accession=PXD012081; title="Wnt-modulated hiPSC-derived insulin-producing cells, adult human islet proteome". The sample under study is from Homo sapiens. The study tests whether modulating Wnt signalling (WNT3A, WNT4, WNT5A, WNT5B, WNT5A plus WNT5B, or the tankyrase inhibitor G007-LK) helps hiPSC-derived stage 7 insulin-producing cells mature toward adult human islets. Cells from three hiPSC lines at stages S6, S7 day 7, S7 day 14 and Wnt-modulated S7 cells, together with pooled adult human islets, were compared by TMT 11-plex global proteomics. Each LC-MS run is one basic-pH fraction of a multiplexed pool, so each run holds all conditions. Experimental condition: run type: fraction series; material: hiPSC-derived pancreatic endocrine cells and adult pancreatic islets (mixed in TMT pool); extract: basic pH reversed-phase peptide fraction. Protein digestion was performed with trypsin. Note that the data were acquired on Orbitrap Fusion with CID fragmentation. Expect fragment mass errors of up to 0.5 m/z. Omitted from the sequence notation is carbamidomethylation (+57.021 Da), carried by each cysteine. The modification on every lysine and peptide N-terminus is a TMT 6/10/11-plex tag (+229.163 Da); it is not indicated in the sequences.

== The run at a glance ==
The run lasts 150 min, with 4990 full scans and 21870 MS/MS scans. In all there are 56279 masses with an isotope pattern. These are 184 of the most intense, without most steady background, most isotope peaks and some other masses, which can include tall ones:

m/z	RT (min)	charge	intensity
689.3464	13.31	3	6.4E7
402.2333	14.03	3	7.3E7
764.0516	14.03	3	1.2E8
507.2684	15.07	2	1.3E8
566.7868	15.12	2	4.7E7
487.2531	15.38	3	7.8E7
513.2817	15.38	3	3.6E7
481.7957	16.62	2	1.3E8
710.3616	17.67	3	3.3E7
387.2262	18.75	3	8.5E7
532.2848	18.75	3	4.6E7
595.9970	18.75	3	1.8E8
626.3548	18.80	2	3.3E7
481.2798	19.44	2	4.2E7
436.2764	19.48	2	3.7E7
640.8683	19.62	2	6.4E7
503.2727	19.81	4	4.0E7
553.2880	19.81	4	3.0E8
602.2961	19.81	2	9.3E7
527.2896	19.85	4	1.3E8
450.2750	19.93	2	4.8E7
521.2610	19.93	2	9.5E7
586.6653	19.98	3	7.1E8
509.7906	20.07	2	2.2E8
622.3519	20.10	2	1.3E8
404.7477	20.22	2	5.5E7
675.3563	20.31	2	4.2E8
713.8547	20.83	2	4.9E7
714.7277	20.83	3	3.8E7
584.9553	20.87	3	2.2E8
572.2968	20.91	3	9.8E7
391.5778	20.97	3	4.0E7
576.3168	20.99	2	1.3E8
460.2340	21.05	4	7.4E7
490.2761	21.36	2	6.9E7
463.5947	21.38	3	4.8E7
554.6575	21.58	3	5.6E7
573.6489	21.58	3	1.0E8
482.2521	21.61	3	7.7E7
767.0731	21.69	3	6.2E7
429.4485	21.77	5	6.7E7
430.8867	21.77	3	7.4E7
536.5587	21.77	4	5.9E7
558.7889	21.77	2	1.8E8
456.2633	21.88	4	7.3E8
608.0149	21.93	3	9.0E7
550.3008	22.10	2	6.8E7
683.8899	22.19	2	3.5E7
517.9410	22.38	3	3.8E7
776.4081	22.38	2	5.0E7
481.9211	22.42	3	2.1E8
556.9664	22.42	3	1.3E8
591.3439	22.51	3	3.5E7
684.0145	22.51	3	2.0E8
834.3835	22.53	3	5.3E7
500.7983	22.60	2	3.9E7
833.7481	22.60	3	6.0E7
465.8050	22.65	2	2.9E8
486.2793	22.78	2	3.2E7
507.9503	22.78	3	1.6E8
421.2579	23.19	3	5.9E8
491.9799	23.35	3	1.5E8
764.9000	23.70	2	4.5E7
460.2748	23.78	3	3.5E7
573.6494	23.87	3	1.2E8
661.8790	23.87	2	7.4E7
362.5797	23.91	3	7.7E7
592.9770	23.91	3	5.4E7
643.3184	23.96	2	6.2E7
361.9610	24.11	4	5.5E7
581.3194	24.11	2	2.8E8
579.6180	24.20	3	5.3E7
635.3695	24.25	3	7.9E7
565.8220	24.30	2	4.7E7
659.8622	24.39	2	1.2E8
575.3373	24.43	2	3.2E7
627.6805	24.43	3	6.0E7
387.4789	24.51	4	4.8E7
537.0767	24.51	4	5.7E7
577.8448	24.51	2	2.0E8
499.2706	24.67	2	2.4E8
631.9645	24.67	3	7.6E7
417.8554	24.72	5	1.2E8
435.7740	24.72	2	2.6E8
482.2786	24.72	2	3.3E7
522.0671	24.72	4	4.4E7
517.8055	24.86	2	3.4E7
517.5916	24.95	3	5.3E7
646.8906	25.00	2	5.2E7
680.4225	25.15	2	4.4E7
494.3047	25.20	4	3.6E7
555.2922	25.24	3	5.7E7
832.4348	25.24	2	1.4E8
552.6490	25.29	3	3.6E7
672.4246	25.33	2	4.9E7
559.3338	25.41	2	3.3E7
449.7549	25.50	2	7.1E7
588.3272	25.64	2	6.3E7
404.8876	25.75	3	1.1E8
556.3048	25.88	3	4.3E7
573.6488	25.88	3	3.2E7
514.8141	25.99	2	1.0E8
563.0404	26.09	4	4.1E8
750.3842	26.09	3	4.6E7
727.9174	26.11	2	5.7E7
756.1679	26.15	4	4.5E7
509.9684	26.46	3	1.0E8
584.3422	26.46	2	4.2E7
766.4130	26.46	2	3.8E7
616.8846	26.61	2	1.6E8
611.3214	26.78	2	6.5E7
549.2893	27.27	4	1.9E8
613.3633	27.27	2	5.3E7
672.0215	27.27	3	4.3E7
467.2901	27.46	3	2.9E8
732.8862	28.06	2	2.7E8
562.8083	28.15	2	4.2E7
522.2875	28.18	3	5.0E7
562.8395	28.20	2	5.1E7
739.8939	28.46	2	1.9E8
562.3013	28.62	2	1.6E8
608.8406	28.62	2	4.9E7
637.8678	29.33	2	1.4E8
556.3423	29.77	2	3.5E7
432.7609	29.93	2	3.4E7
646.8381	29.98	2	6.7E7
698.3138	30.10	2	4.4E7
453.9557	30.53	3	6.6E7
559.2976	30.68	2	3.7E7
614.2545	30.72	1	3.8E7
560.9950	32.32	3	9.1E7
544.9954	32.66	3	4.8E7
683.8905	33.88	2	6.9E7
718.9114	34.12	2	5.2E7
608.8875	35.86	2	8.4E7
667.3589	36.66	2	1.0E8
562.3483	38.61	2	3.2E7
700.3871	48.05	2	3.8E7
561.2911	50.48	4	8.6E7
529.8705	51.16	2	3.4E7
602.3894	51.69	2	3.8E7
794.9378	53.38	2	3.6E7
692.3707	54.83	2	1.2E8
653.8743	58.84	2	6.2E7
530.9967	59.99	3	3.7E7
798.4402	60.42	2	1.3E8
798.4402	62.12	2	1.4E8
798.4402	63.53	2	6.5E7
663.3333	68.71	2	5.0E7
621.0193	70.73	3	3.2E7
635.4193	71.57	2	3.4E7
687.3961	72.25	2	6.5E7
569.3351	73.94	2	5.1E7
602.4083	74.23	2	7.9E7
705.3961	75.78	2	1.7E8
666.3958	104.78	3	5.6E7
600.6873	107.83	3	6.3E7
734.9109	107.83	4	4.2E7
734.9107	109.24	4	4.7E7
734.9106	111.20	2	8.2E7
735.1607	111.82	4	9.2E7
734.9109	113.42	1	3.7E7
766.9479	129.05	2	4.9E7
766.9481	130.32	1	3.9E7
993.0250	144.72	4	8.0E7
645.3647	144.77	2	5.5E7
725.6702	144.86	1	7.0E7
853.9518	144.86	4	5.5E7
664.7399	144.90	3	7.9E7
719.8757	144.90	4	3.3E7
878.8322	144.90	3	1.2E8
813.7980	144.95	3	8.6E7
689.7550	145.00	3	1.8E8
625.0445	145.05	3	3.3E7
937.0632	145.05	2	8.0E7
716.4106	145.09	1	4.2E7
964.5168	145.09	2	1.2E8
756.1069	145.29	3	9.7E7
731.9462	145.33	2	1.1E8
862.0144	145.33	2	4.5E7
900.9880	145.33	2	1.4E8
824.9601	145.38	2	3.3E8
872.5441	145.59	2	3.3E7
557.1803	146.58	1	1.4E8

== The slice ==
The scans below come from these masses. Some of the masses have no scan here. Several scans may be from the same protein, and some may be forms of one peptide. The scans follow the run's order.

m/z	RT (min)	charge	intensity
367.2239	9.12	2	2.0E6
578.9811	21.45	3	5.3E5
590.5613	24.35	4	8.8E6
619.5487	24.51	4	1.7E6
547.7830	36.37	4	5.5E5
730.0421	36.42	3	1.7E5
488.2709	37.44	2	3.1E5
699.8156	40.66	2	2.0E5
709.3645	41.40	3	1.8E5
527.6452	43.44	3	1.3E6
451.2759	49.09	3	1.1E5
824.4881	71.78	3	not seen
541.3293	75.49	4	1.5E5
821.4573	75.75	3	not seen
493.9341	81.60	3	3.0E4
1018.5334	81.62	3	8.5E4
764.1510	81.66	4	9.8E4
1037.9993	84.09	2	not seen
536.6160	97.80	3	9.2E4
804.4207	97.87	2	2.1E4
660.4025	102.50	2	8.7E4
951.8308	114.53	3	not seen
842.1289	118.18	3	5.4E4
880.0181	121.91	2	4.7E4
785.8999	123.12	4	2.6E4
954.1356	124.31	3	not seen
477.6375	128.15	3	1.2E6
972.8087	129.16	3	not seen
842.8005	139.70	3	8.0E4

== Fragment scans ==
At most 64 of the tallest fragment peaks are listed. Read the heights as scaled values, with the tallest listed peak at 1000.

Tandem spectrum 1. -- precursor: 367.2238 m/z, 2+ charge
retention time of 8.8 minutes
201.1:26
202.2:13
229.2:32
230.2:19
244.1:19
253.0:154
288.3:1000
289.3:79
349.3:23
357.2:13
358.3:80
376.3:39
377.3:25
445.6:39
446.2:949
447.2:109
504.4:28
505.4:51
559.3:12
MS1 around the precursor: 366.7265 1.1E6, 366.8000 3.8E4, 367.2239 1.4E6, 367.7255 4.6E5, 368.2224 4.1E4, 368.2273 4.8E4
What it could be: none found

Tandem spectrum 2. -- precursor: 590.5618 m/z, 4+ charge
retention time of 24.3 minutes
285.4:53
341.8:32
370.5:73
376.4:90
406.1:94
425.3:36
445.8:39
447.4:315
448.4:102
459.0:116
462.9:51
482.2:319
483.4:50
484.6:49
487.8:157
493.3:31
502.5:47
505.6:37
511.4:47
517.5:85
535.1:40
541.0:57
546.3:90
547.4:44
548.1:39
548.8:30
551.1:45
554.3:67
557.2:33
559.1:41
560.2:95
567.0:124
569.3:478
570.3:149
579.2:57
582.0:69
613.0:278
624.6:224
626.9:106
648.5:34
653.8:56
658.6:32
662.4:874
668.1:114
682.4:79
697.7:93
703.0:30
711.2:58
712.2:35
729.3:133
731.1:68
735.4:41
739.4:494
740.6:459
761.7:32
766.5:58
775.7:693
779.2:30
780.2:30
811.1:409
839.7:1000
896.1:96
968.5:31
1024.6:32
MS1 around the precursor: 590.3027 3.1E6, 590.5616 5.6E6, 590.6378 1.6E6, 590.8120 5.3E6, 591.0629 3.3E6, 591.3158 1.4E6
What it could be: {"EAEKSEDSSGAAGLSGLHR": 0.99}
Source protein: Protein polybromo-1 (PBRM1, Q86U86)
What each peak is: y3 425.3 | y4 482.2 | y5 569.3 | y6 682.4 | y7 739.4 | y8 2+ 406.1 | b4 2+ 459.0 | b6 2+ 567.0 | b7 2+ 624.6 | b11 2+ 775.7 | b12 2+ 811.1 | b13 2+ 839.7 | b14 2+ 896.1 | b17 2+ 1024.6 | b18 3+ 729.3 | b8 2+ or y18 3+ 668.1 | y4 M+1 483.4 | y5 M+1 570.3

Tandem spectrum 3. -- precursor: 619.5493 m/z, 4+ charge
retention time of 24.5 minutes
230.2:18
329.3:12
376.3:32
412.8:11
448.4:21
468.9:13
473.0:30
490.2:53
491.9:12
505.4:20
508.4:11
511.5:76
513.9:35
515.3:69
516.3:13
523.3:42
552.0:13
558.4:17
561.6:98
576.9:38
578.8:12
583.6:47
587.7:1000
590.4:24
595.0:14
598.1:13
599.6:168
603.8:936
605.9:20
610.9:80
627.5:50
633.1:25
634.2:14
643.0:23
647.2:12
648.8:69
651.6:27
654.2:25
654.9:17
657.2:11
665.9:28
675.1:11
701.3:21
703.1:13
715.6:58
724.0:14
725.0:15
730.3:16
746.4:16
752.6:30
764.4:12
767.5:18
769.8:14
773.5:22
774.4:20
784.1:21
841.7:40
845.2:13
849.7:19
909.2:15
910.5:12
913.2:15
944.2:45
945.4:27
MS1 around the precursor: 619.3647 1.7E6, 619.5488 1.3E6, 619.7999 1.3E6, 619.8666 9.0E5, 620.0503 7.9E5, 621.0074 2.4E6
What it could be: {"IGDQWDKQHDM(+15.99)GHMM(+15.99)R": 0.45, "IGDQWDKQHDM(+15.99)GHM(+15.99)MR": 0.45, "IGDQWDKQHDMGHM(+15.99)M(+15.99)R": 0.05}
Too few site-determining ions to place the modification firmly.
Source protein: Fibronectin (FN1, P02751)
What each peak is for the leading candidate: y4 590.4 | y9 2+ 587.7 | b3 515.3 | b7 2+ 651.6 | b8 2+ 715.6 | b9 2+ 784.1 | b10 2+ 841.7 | b10 3+ 561.6 | b3 M+1 516.3

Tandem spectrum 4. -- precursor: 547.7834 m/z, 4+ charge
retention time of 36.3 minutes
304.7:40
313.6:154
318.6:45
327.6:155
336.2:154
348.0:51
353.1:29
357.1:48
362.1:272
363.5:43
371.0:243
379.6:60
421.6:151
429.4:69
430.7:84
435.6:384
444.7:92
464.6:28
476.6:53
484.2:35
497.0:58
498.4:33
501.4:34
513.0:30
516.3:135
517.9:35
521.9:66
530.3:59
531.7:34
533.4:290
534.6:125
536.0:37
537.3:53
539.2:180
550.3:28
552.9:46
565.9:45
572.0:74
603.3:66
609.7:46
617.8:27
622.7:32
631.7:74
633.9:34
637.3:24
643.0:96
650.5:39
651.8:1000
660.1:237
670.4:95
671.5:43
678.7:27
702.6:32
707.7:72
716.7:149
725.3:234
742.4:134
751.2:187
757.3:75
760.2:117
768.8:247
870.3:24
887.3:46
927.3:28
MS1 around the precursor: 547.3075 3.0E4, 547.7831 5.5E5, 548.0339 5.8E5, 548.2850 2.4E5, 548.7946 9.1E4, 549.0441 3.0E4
What it could be: {"AQSHSFPNYGLSHGLTSR": 0.99}
Source protein: Haloacid dehalogenase-like hydrolase domain-containing protein 3 (HDHD3, Q9BSH5)
What each peak is: y5 533.4 | y6 670.4 | y7 757.3 | y8 2+ 435.6 | y12 2+ 651.8 | y13 2+ 725.3 | y14 2+ 768.8 | b2 429.4 | b3 516.3 | b5 2+ 371.0 | b6 887.3 | b10 2+ 660.1 | b11 2+ 716.7 | b12 2+ 760.2 | y5 M+1 534.6 | y6 M+1 671.5

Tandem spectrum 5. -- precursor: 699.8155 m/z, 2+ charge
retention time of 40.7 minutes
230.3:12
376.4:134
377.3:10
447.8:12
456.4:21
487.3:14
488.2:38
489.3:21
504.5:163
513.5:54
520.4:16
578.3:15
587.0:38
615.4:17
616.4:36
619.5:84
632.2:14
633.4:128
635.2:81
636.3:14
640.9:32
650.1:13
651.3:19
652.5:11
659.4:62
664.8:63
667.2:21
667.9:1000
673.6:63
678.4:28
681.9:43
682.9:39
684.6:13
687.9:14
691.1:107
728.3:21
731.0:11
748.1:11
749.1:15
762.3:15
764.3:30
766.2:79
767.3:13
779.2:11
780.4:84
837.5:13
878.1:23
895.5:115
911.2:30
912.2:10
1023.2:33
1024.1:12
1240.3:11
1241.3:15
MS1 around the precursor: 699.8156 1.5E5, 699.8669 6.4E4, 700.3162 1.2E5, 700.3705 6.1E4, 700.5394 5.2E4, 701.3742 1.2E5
What it could be: {"YDEEEEAER": 0.55}
Source protein: Glycogen [starch] synthase, liver (GYS2, P54840), if the peptide is right
What each peak is: y4 504.5 | y5 633.4 | b5 895.5 | y5-NH3 616.4 | b3-H2O 619.5 | precursor-H2O 2+ 691.1

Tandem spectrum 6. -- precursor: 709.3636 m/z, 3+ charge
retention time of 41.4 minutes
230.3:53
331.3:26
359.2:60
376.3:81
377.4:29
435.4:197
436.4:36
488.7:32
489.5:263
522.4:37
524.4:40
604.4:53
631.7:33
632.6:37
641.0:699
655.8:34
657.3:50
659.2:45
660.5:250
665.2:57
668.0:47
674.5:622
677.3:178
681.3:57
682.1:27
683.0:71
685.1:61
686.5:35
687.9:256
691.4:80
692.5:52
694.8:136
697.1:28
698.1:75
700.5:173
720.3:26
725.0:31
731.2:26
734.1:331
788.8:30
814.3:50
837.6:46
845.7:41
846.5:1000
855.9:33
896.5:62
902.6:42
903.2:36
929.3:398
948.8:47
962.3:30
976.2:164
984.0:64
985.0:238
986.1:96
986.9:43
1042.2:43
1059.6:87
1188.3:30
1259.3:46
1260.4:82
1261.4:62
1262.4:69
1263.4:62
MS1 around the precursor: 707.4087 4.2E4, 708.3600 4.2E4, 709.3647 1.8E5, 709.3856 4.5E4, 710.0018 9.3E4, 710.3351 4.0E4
What it could be: {"GEEDADGSKTQDLFR": 0.99}
Source protein: Eukaryotic translation initiation factor 4 gamma 1 (EIF4G1, Q04637)
What each peak is: y3 435.4 | y9 2+ 641.0 | y11 2+ 734.1 | b4 660.5 | b9 2+ 674.5 | b6 or b12 2+ 846.5 | y3 M+1 436.4

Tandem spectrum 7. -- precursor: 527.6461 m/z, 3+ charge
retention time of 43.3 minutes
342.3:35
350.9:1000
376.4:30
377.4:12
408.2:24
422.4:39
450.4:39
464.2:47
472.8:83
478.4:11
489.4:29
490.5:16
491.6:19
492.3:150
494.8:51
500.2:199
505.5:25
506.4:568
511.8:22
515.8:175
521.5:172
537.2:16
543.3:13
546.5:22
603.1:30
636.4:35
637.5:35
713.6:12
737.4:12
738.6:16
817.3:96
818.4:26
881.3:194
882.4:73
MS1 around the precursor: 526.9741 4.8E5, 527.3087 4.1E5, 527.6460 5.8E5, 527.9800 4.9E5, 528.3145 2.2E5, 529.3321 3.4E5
What it could be: {"M(+15.99)LIYDPAKR": 0.60}
Source protein: Cyclin-dependent kinase 1 (CDK1, P06493), if the peptide is right
What each peak is: y4 2+ 350.9 | y5 2+ 408.2 | b5 881.3 | precursor-H2O 3+ 521.5 | b5 M+1 882.4

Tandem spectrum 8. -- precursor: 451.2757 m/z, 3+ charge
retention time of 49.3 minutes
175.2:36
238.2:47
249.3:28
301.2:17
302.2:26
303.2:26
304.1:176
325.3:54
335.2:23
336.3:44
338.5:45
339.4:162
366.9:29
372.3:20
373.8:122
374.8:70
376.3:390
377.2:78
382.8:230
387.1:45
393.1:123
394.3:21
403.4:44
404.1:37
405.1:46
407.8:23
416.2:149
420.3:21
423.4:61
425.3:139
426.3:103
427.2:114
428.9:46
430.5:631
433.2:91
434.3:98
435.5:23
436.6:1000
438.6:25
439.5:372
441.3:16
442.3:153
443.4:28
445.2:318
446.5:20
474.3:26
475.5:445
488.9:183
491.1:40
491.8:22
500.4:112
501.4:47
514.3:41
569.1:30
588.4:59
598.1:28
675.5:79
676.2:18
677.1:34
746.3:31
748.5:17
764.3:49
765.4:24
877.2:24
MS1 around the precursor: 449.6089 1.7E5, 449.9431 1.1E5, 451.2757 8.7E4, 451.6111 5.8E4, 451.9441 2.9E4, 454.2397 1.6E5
What it could be: {"HFYSLVK": 0.99}
Source protein: 2-oxoadipate dehydrogenase complex component E1 (DHTKD1, Q96HY7)
What each peak is: y1 376.3 | y2 475.5 | y3 588.4 | y4 675.5 | b2 514.3 | b4 764.3 | b4 2+ 382.8 | b5 2+ 439.5 | b6 2+ 488.9 | b4-H2O 2+ 373.8 | b5-H2O 2+ 430.5 | b3 2+ or a1 339.4 | precursor-H2O 3+ 445.2 | y1 M+1 377.2 | b4 M+1 765.4

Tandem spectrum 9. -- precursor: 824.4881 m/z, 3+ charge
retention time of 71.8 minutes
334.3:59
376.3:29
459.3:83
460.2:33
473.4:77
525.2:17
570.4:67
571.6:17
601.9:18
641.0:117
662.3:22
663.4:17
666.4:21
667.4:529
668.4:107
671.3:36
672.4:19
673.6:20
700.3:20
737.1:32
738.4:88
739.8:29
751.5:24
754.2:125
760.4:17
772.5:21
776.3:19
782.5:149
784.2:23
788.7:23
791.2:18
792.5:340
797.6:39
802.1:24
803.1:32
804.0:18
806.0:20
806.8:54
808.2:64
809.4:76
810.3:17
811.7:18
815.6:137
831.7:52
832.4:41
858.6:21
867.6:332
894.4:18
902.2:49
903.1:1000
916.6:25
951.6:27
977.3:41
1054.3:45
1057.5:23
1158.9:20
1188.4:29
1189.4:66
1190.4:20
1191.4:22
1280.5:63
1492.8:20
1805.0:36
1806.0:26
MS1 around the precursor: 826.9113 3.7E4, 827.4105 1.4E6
What it could be: {"LKPEGAPEPEGVAAPPPK": 0.99}
Source protein: Phosphatidylinositol 3,4,5-trisphosphate 5-phosphatase 2 (INPPL1, O15357)
What each peak is: y1 376.3 | y2 473.4 | y3 570.4 | y4 667.4 | y4 2+ 334.3 | y5 738.4 | y6 809.4 | b3 797.6 | b8 2+ 641.0 | b10 2+ 754.2 | b11 2+ 782.5 | b13 2+ 867.6 | b14 1805.0 | b14 2+ 903.1 | b15 2+ 951.6 | y6-NH3 792.5 | b13-H2O 2+ 858.6 | y4 M+1 668.4 | y6 M+1 810.3 | b14 M+1 1806.0

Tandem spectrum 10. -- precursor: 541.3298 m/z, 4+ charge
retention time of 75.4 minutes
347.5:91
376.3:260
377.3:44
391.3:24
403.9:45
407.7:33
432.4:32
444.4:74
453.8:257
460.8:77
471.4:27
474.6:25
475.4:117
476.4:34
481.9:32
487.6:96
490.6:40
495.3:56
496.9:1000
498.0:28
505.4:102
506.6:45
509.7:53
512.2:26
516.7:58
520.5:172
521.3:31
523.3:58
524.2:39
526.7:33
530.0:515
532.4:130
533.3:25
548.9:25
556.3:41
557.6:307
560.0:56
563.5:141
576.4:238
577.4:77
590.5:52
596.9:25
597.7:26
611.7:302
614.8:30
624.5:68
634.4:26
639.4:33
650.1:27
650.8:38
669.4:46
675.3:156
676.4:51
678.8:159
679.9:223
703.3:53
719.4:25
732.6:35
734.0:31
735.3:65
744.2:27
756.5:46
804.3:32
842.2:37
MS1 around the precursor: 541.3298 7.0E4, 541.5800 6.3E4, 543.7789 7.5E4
What it could be: {"KNIFPYHEVTVK": 0.98}
Source protein: Glycogen debranching enzyme (AGL, P35573)
What each peak is: y1 376.3 | y2 475.4 | y3 576.4 | b6 2+ 611.7 | b7 2+ 679.9 | b7 3+ 453.8 | b8 3+ 496.9 | b10 3+ 563.5 | b5 2+ or b9 3+ 530.0 | y4 or y9 2+ 675.3 | y1 M+1 377.3 | y2 M+1 476.4 | y3 M+1 577.4

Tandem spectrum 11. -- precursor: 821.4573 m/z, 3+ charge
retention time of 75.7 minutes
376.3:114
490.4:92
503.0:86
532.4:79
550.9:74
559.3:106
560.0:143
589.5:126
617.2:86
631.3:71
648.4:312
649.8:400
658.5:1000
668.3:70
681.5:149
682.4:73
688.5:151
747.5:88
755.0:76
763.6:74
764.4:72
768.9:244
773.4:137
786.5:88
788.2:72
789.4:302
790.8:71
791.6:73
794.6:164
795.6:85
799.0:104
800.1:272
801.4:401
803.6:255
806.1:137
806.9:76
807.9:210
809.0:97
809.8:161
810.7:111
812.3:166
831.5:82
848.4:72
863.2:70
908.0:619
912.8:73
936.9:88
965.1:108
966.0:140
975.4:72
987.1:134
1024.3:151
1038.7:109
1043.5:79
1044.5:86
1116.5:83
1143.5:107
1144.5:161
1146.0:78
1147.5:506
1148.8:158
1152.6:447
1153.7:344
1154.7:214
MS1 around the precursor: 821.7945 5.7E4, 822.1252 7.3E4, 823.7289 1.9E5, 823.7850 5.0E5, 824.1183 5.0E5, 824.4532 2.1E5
What it could be: {"RFDAERPVDCSVIVVNK": 0.99}
Source protein: Nuclear receptor coactivator 5 (NCOA5, Q9HCD5)
What each peak is: y1 376.3 | y2 490.4 | y3 589.5 | y4 688.5 | y5 801.4 | y8 1147.5 | y10 2+ 681.5 | y12 2+ 807.9 | y14 2+ 908.0 | y15 2+ 966.0 | b3 648.4 | b5 848.4 | b6 2+ 503.0 | b12 2+ 831.5 | b15 2+ 987.1 | b16 2+ 1044.5 | b3-NH3 631.3 | b9 2+ or b15 3+ 658.5

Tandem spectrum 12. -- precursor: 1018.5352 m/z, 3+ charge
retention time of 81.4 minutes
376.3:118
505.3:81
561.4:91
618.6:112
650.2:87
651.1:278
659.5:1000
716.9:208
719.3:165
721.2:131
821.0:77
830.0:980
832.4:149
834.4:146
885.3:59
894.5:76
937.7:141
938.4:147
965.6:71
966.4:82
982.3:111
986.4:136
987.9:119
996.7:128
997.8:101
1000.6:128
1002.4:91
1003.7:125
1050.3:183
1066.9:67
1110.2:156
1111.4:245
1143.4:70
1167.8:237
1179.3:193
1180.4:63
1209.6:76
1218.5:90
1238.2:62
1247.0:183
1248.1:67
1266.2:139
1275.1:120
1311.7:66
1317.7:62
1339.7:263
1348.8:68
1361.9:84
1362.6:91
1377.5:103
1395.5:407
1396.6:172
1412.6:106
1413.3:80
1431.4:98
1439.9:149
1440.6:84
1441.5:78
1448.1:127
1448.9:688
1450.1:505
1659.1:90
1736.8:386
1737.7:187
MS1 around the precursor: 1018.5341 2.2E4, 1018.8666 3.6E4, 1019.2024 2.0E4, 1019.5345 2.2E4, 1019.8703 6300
What it could be: {"TTECISEESEPEDQKLTLEK": 0.99}
Source protein: GrpE protein homolog 2, mitochondrial (GRPEL2, Q8TAA5)
What each peak is: y1 376.3 | y2 505.3 | y4 719.3 | y5 832.4 | y7 1317.7 | y7 2+ 659.5 | y8 2+ 716.9 | y10 2+ 830.0 | y11 2+ 894.5 | y12 2+ 938.4 | y13 2+ 1002.4 | y14 2+ 1066.9 | y17 2+ 1247.0 | y18 2+ 1311.7 | y19 2+ 1362.6 | b3 561.4 | b4 721.2 | b5 834.4 | b7 1050.3 | b8 1179.3 | b10 1395.5 | b13 1736.8 | b15 2+ 1111.4 | b16 2+ 1167.8 | b17 2+ 1218.5 | b18 2+ 1275.1 | b19 2+ 1339.7 | y10-H2O 2+ 821.0 | y11-H2O 2+ 885.3 | y17-H2O 2+ 1238.2 | b10-H2O 1377.5 | b17-H2O 2+ 1209.6 | b18-H2O 2+ or b9 1266.2 | b8 M+1 1180.4 | b10 M+1 1396.6 | b13 M+1 1737.7

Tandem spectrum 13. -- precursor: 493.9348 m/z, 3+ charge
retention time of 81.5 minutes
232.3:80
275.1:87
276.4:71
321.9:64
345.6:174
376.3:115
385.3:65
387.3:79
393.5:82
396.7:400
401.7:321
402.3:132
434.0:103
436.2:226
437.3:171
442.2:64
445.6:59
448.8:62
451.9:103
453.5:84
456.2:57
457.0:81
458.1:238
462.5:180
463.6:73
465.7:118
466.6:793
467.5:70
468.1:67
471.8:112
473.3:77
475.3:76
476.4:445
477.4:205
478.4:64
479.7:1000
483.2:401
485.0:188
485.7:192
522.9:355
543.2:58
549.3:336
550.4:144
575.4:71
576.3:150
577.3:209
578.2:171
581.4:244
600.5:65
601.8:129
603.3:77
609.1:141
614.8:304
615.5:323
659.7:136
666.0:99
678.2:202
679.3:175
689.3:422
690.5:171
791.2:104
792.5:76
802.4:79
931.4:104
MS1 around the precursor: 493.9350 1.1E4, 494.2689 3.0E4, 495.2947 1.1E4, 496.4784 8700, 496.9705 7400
What it could be: {"NTMILEICTR": 0.99}
Source protein: Complement C3 (C3, P01024)
What each peak is: y3 436.2 | y4 549.3 | y4 2+ 275.1 | y5 678.2 | y6 791.2 | y6 2+ 396.7 | b3 576.3 | b4 689.3 | b5 802.4 | b5 2+ 401.7 | b6 931.4 | b6 2+ 466.6 | b7 2+ 522.9 | y6-H2O 2+ 387.3 | y4 M+1 550.4 | b4 M+1 690.5

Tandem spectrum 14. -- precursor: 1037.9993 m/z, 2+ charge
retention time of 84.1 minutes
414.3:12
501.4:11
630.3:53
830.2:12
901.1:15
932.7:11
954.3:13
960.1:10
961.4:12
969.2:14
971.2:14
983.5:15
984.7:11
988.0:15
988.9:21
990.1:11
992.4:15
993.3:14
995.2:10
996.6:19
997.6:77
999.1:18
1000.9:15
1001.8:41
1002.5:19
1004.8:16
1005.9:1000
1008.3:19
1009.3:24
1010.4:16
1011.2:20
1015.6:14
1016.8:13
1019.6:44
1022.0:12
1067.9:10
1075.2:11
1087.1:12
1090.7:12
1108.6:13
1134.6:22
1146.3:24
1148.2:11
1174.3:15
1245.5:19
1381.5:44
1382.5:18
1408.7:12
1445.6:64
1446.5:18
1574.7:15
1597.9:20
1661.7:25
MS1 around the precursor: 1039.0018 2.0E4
What it could be: {"AISEPNFSVAYANM(+15.99)CR": 0.90}
Source protein: Eukaryotic translation initiation factor 4 gamma 1 (EIF4G1, Q04637)
What each peak is: y12 1445.6 | y14 1661.7 | b4 630.3 | y12 M+1 1446.5

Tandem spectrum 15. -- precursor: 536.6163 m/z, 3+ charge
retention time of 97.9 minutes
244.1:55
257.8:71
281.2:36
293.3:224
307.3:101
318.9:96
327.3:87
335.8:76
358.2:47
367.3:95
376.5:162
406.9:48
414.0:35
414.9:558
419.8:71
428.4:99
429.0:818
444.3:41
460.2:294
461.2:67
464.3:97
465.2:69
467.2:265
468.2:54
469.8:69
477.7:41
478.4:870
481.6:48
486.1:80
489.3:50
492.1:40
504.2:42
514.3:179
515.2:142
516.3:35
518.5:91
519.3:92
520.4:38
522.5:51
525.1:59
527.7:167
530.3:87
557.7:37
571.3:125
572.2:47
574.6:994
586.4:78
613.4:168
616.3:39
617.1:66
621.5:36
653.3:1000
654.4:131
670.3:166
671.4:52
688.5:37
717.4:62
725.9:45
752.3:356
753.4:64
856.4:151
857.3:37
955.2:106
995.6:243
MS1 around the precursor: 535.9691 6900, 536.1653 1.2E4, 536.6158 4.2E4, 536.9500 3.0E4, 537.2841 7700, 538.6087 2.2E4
What it could be: {"HFVGWVWYER": 0.99}
Source protein: Beta-glucuronidase (GUSB, P08236)
What each peak is: y3 467.2 | y4 653.3 | y4 2+ 327.3 | y5 752.3 | y5 2+ 376.5 | y7 995.6 | y9 2+ 621.5 | b1 367.3 | b2 514.3 | b3 613.4 | b3 2+ 307.3 | b4 670.3 | b5 856.4 | b5 2+ 429.0 | b6 2+ 478.4 | b7 2+ 571.3 | b9 2+ 717.4 | y3 M+1 468.2 | y4 M+1 654.4 | b4 M+1 671.4 | y5 M+1 753.4 | b5 M+1 857.3

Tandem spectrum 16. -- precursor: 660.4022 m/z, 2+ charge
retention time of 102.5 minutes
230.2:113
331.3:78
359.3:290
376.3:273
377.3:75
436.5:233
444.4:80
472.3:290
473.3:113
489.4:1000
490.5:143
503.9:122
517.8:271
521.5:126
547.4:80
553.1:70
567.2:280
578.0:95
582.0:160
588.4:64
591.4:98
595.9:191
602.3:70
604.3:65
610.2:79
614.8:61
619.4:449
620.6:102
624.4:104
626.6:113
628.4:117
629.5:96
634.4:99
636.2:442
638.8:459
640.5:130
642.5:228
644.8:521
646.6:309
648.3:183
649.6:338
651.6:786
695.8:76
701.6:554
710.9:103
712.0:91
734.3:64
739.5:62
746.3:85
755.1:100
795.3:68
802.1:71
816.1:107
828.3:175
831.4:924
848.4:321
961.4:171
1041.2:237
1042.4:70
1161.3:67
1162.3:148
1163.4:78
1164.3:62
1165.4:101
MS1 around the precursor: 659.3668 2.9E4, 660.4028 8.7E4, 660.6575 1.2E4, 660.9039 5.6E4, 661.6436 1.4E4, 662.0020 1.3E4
What it could be: {"EIFPDIK": 0.90}
Source protein: DNA-binding protein RFX5 (RFX5, P48382)
What each peak is: y1 376.3 | y2 489.4 | y3 604.3 | y4 701.6 | y5 848.4 | b1 359.3 | b2 472.3 | b3 619.4 | b5 831.4 | a1 331.3 | a2 444.4 | a3 591.4 | precursor-H2O 2+ 651.6 | y1 M+1 377.3 | b2 M+1 473.3 | y2 M+1 490.5 | b3 M+1 620.6

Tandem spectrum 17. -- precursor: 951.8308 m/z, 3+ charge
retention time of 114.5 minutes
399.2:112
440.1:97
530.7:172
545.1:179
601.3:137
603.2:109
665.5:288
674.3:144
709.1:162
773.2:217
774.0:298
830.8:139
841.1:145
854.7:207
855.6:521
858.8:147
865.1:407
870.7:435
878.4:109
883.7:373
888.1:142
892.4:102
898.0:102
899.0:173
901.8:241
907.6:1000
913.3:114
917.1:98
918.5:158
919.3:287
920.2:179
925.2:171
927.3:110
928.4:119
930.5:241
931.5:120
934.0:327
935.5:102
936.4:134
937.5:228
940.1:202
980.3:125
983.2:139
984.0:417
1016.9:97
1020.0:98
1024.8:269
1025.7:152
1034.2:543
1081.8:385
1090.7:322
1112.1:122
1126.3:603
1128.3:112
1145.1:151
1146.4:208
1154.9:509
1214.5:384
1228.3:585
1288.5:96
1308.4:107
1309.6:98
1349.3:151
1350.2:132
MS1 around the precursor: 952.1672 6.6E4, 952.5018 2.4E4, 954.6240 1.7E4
What it could be: {"YQKPIIQSEYGAETIAGFHQD": 0.99}
Source protein: Beta-glucuronidase (GUSB, P08236)
What each peak is: y3 399.2 | y5 603.2 | y6 674.3 | y17 2+ 940.1 | b3 878.4 | b3 2+ 440.1 | b6 2+ 601.3 | b7 2+ 665.5 | b8 2+ 709.1 | b12 2+ 919.3 | b13 2+ 984.0 | b14 2+ 1034.2 | b15 2+ 1090.7 | b16 2+ 1126.3 | b17 2+ 1154.9 | b18 2+ 1228.3 | b19 3+ 865.1 | b20 3+ 907.6 | b15-H2O 2+ 1081.8 | y10 2+ or b5 2+ 545.1 | b11 2+ or y16 2+ 883.7

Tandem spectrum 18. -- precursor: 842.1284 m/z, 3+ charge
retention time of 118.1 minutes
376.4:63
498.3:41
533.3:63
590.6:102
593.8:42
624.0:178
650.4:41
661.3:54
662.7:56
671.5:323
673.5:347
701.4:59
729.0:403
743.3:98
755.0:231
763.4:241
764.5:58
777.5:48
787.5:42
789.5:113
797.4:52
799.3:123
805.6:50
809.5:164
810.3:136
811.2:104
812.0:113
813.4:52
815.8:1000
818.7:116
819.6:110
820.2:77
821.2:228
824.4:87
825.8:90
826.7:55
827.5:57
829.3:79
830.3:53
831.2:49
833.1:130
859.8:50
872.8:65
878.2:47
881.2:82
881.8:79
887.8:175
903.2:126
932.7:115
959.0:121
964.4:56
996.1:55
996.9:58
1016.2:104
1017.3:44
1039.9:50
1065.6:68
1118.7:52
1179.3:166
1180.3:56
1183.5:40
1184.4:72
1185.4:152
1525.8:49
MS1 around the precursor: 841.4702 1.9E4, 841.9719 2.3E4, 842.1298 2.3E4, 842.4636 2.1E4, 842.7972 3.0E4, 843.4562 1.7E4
What it could be: {"IGHLLPEEQVYLNQQSGTIR": 0.99}
Source protein: E3 ubiquitin-protein ligase UBR5 (UBR5, O95071)
What each peak is: y8 903.2 | y9 1016.2 | y10 1179.3 | y10 2+ 590.6 | y14 2+ 833.1 | y15 2+ 881.2 | b5 763.4 | b9 2+ 624.0 | b10 2+ 673.5 | b11 2+ 755.0 | b14 2+ 932.7 | b16 2+ 1039.9 | y14-NH3 2+ or y14-H2O 2+ 824.4 | b5 M+1 764.5 | y9 M+1 1017.3 | y10 M+1 1180.3

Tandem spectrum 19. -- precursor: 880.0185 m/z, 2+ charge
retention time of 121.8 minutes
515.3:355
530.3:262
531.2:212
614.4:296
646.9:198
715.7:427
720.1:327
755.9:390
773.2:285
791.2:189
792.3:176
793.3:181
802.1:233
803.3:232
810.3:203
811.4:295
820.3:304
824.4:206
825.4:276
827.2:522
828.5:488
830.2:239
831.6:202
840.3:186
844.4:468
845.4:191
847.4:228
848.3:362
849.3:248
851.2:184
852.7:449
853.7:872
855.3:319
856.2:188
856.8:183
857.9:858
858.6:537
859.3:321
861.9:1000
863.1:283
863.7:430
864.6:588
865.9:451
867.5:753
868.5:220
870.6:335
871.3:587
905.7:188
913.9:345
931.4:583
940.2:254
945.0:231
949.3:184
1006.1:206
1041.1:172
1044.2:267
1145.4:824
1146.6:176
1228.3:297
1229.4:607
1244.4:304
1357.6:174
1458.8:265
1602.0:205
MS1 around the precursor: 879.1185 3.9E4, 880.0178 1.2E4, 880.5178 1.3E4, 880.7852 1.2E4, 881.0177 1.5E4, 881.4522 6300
What it could be: {"ATLVTITNNIGSVAR": 0.99}
Source protein: Pantothenate kinase 3 (PANK3, Q9H999)
What each peak is: y9 931.4 | y13 1357.6 | y14 1458.8 | b3 515.3 | b4 614.4 | b6 828.5 | b6-NH3 811.4 | precursor-H2O 2+ 871.3

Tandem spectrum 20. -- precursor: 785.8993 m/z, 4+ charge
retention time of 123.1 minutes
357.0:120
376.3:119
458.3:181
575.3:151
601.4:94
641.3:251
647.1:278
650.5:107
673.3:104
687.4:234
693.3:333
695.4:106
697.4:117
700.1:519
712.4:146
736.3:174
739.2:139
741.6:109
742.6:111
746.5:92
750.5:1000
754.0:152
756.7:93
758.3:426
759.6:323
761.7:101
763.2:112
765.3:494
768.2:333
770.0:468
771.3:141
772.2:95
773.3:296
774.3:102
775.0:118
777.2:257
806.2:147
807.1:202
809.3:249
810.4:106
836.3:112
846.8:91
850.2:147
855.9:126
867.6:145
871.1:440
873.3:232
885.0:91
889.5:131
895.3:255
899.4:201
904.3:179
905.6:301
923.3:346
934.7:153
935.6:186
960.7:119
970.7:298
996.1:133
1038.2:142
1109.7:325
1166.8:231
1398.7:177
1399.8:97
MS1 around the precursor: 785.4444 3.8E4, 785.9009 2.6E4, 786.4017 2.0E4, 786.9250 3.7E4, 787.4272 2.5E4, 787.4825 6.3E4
What it could be: {"LN(+0.98)QSQREELGLIEQAYDNPHEALSR": 0.90}
Source protein: Pre-mRNA-processing-splicing factor 8 (PRPF8, Q6P2Q9)
What each peak is: y5 575.3 | y6 712.4 | y7 809.3 | y8 923.3 | y10 2+ 601.4 | y13 2+ 765.3 | y23 3+ 895.3 | b2 458.3 | b4 673.3 | b10 2+ 693.3 | b13 2+ 871.1 | b15 2+ 970.7 | b17 2+ 1109.7 | b18 2+ 1166.8 | b21 3+ 899.4 | b23 3+ 960.7 | y6-NH3 695.4 | y7 M+1 810.4

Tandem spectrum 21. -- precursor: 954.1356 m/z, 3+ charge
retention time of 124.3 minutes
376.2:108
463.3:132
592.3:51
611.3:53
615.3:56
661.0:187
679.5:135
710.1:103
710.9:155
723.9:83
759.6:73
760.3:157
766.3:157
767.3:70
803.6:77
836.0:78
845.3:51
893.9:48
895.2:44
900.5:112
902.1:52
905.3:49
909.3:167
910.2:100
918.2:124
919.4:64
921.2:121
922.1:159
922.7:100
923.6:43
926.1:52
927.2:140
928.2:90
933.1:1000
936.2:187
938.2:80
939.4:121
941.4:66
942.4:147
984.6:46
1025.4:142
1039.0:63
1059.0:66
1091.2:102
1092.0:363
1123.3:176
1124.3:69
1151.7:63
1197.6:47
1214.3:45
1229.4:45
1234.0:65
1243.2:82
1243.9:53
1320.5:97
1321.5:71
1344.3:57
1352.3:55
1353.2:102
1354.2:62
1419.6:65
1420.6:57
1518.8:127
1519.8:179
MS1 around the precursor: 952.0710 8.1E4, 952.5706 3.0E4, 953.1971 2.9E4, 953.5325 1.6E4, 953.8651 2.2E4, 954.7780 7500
What it could be: {"VVCEPEDYVVVSTEMQSSESK": 0.90}
Source protein: Bifunctional purine biosynthesis protein ATIC (ATIC, P31939)
What each peak is: y1 376.2 | y2 463.3 | y3 592.3 | y4 679.5 | y5 766.3 | y7 1025.4 | y14 2+ 902.1 | b9 1320.5 | b9 2+ 661.0 | b10 1419.6 | b11 1518.8 | b11 2+ 760.3 | b12 2+ 803.6 | b14 2+ 918.2 | b17 2+ 1092.0 | b20 2+ 1243.2 | b16-H2O 2+ 1039.0 | b20-H2O 2+ 1234.0 | y5 M+1 767.3 | b9 M+1 1321.5 | b10 M+1 1420.6

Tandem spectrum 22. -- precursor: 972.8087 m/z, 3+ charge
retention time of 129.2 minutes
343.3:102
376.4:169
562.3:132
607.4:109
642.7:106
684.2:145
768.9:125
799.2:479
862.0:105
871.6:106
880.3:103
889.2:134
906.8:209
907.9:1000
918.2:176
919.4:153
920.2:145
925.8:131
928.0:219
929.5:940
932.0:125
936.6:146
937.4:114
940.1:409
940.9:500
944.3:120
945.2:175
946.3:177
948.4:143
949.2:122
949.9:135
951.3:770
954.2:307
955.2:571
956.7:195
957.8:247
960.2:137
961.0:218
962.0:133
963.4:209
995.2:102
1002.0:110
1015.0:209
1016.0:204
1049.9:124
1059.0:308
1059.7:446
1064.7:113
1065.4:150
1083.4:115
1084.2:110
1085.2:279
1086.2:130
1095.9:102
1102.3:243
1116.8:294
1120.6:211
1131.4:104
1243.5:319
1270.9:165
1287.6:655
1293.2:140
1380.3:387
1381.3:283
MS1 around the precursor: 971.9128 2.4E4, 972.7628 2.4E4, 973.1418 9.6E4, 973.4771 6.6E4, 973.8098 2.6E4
What it could be: {"LPEDDERPPEEYDQPWEWK": 0.99}
Source protein: SH2 domain-containing adapter protein F (SHF, Q7M4L6)
What each peak is: y2 562.3 | y6 1102.3 | y8 1380.3 | y13 2+ 995.2 | y14 2+ 1059.7 | y15 2+ 1116.8 | y18 2+ 1287.6 | b4 684.2 | b5 799.2 | b6 928.0 | b11 2+ 768.9 | b13 2+ 907.9 | b18 2+ 1270.9 | y6-NH3 1085.2 | y6-NH3 M+1 1086.2 | y8 M+1 1381.3

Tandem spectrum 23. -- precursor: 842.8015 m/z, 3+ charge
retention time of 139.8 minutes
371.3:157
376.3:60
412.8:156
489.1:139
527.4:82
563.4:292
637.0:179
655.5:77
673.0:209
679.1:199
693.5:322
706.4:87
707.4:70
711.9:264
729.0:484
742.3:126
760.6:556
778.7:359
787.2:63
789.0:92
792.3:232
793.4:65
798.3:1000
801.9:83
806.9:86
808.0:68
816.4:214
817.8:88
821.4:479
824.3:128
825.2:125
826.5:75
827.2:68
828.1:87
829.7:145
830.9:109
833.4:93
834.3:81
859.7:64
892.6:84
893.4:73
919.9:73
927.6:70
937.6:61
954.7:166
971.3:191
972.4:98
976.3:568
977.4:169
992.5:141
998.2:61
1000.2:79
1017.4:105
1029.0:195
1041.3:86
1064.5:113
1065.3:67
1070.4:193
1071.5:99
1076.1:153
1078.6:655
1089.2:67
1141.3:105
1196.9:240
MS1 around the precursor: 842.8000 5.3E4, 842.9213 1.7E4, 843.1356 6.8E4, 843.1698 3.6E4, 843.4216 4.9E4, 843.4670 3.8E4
What it could be: {"RILPDGEDFLAVQTSQGVPVR": 0.99}
Source protein: Phosphatidylinositol 3,4,5-trisphosphate 5-phosphatase 2 (INPPL1, O15357)
What each peak is: y6 655.5 | y7 742.3 | y9 971.3 | y10 1070.4 | y11 1141.3 | b5 824.3 | b5 2+ 412.8 | b8 2+ 563.4 | b9 2+ 637.0 | b10 2+ 693.5 | b11 2+ 729.0 | b12 2+ 778.7 | b17 2+ 1029.0 | b18 2+ 1078.6 | b7-H2O 992.5 | b13-H2O 2+ 833.4 | b15-H2O 2+ 927.6 | y5 or y10-NH3 2+ 527.4 | y9 M+1 972.4 | y10 M+1 1071.5

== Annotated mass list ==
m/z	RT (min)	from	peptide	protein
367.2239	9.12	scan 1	unassigned	-
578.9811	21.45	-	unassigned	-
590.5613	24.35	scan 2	EAEKSEDSSGAAGLSGLHR	PBRM1
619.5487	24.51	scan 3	IGDQWDKQHDM(+15.99)GHMM(+15.99)R (site uncertain)	FN1
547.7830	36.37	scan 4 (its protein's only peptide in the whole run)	AQSHSFPNYGLSHGLTSR	HDHD3 (rests on one peptide)
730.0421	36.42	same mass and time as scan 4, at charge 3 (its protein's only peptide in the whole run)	AQSHSFPNYGLSHGLTSR	HDHD3 (rests on one peptide)
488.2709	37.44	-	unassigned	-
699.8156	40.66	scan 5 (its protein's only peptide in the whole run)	YDEEEEAER (uncertain)	GYS2, if the peptide is right (rests on one peptide)
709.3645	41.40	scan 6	GEEDADGSKTQDLFR	EIF4G1
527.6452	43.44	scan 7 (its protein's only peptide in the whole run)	M(+15.99)LIYDPAKR (uncertain)	CDK1, if the peptide is right (rests on one peptide)
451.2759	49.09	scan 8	HFYSLVK	DHTKD1
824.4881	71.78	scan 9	LKPEGAPEPEGVAAPPPK	INPPL1
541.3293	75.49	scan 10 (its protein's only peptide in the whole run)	KNIFPYHEVTVK	AGL (rests on one peptide)
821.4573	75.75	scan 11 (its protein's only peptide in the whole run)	RFDAERPVDCSVIVVNK	NCOA5 (rests on one peptide)
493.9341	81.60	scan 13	NTMILEICTR	C3
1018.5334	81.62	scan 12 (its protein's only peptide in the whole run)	TTECISEESEPEDQKLTLEK	GRPEL2 (rests on one peptide)
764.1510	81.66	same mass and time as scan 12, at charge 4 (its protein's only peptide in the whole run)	TTECISEESEPEDQKLTLEK	GRPEL2 (rests on one peptide)
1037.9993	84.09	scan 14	AISEPNFSVAYANM(+15.99)CR	EIF4G1
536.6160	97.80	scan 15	HFVGWVWYER	GUSB
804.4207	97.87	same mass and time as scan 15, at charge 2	HFVGWVWYER	GUSB
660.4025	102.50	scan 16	EIFPDIK	RFX5
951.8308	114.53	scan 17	YQKPIIQSEYGAETIAGFHQD	GUSB
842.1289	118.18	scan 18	IGHLLPEEQVYLNQQSGTIR	UBR5
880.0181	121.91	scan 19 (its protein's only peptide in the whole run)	ATLVTITNNIGSVAR	PANK3 (rests on one peptide)
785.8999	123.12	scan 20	LN(+0.98)QSQREELGLIEQAYDNPHEALSR	PRPF8
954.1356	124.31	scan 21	VVCEPEDYVVVSTEMQSSESK	ATIC
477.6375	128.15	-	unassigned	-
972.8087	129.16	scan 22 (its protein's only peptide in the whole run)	LPEDDERPPEEYDQPWEWK	SHF (rests on one peptide)
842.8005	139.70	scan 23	RILPDGEDFLAVQTSQGVPVR	INPPL1

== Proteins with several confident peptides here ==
- Scans 6 and 14: 2 peptides of Eukaryotic translation initiation factor 4 gamma 1 (EIF4G1, Q04637). These scans cover residues 748-762 and 805-820 of its 1599 residues.
- Scans 9 and 23: 2 peptides of Phosphatidylinositol 3,4,5-trisphosphate 5-phosphatase 2 (INPPL1, O15357). These scans cover residues 70-90 and 961-978 of its 1258 residues.
- Scans 15 and 17: 2 peptides of Beta-glucuronidase (GUSB, P08236). These scans cover residues 94-103 and 532-552 of its 651 residues.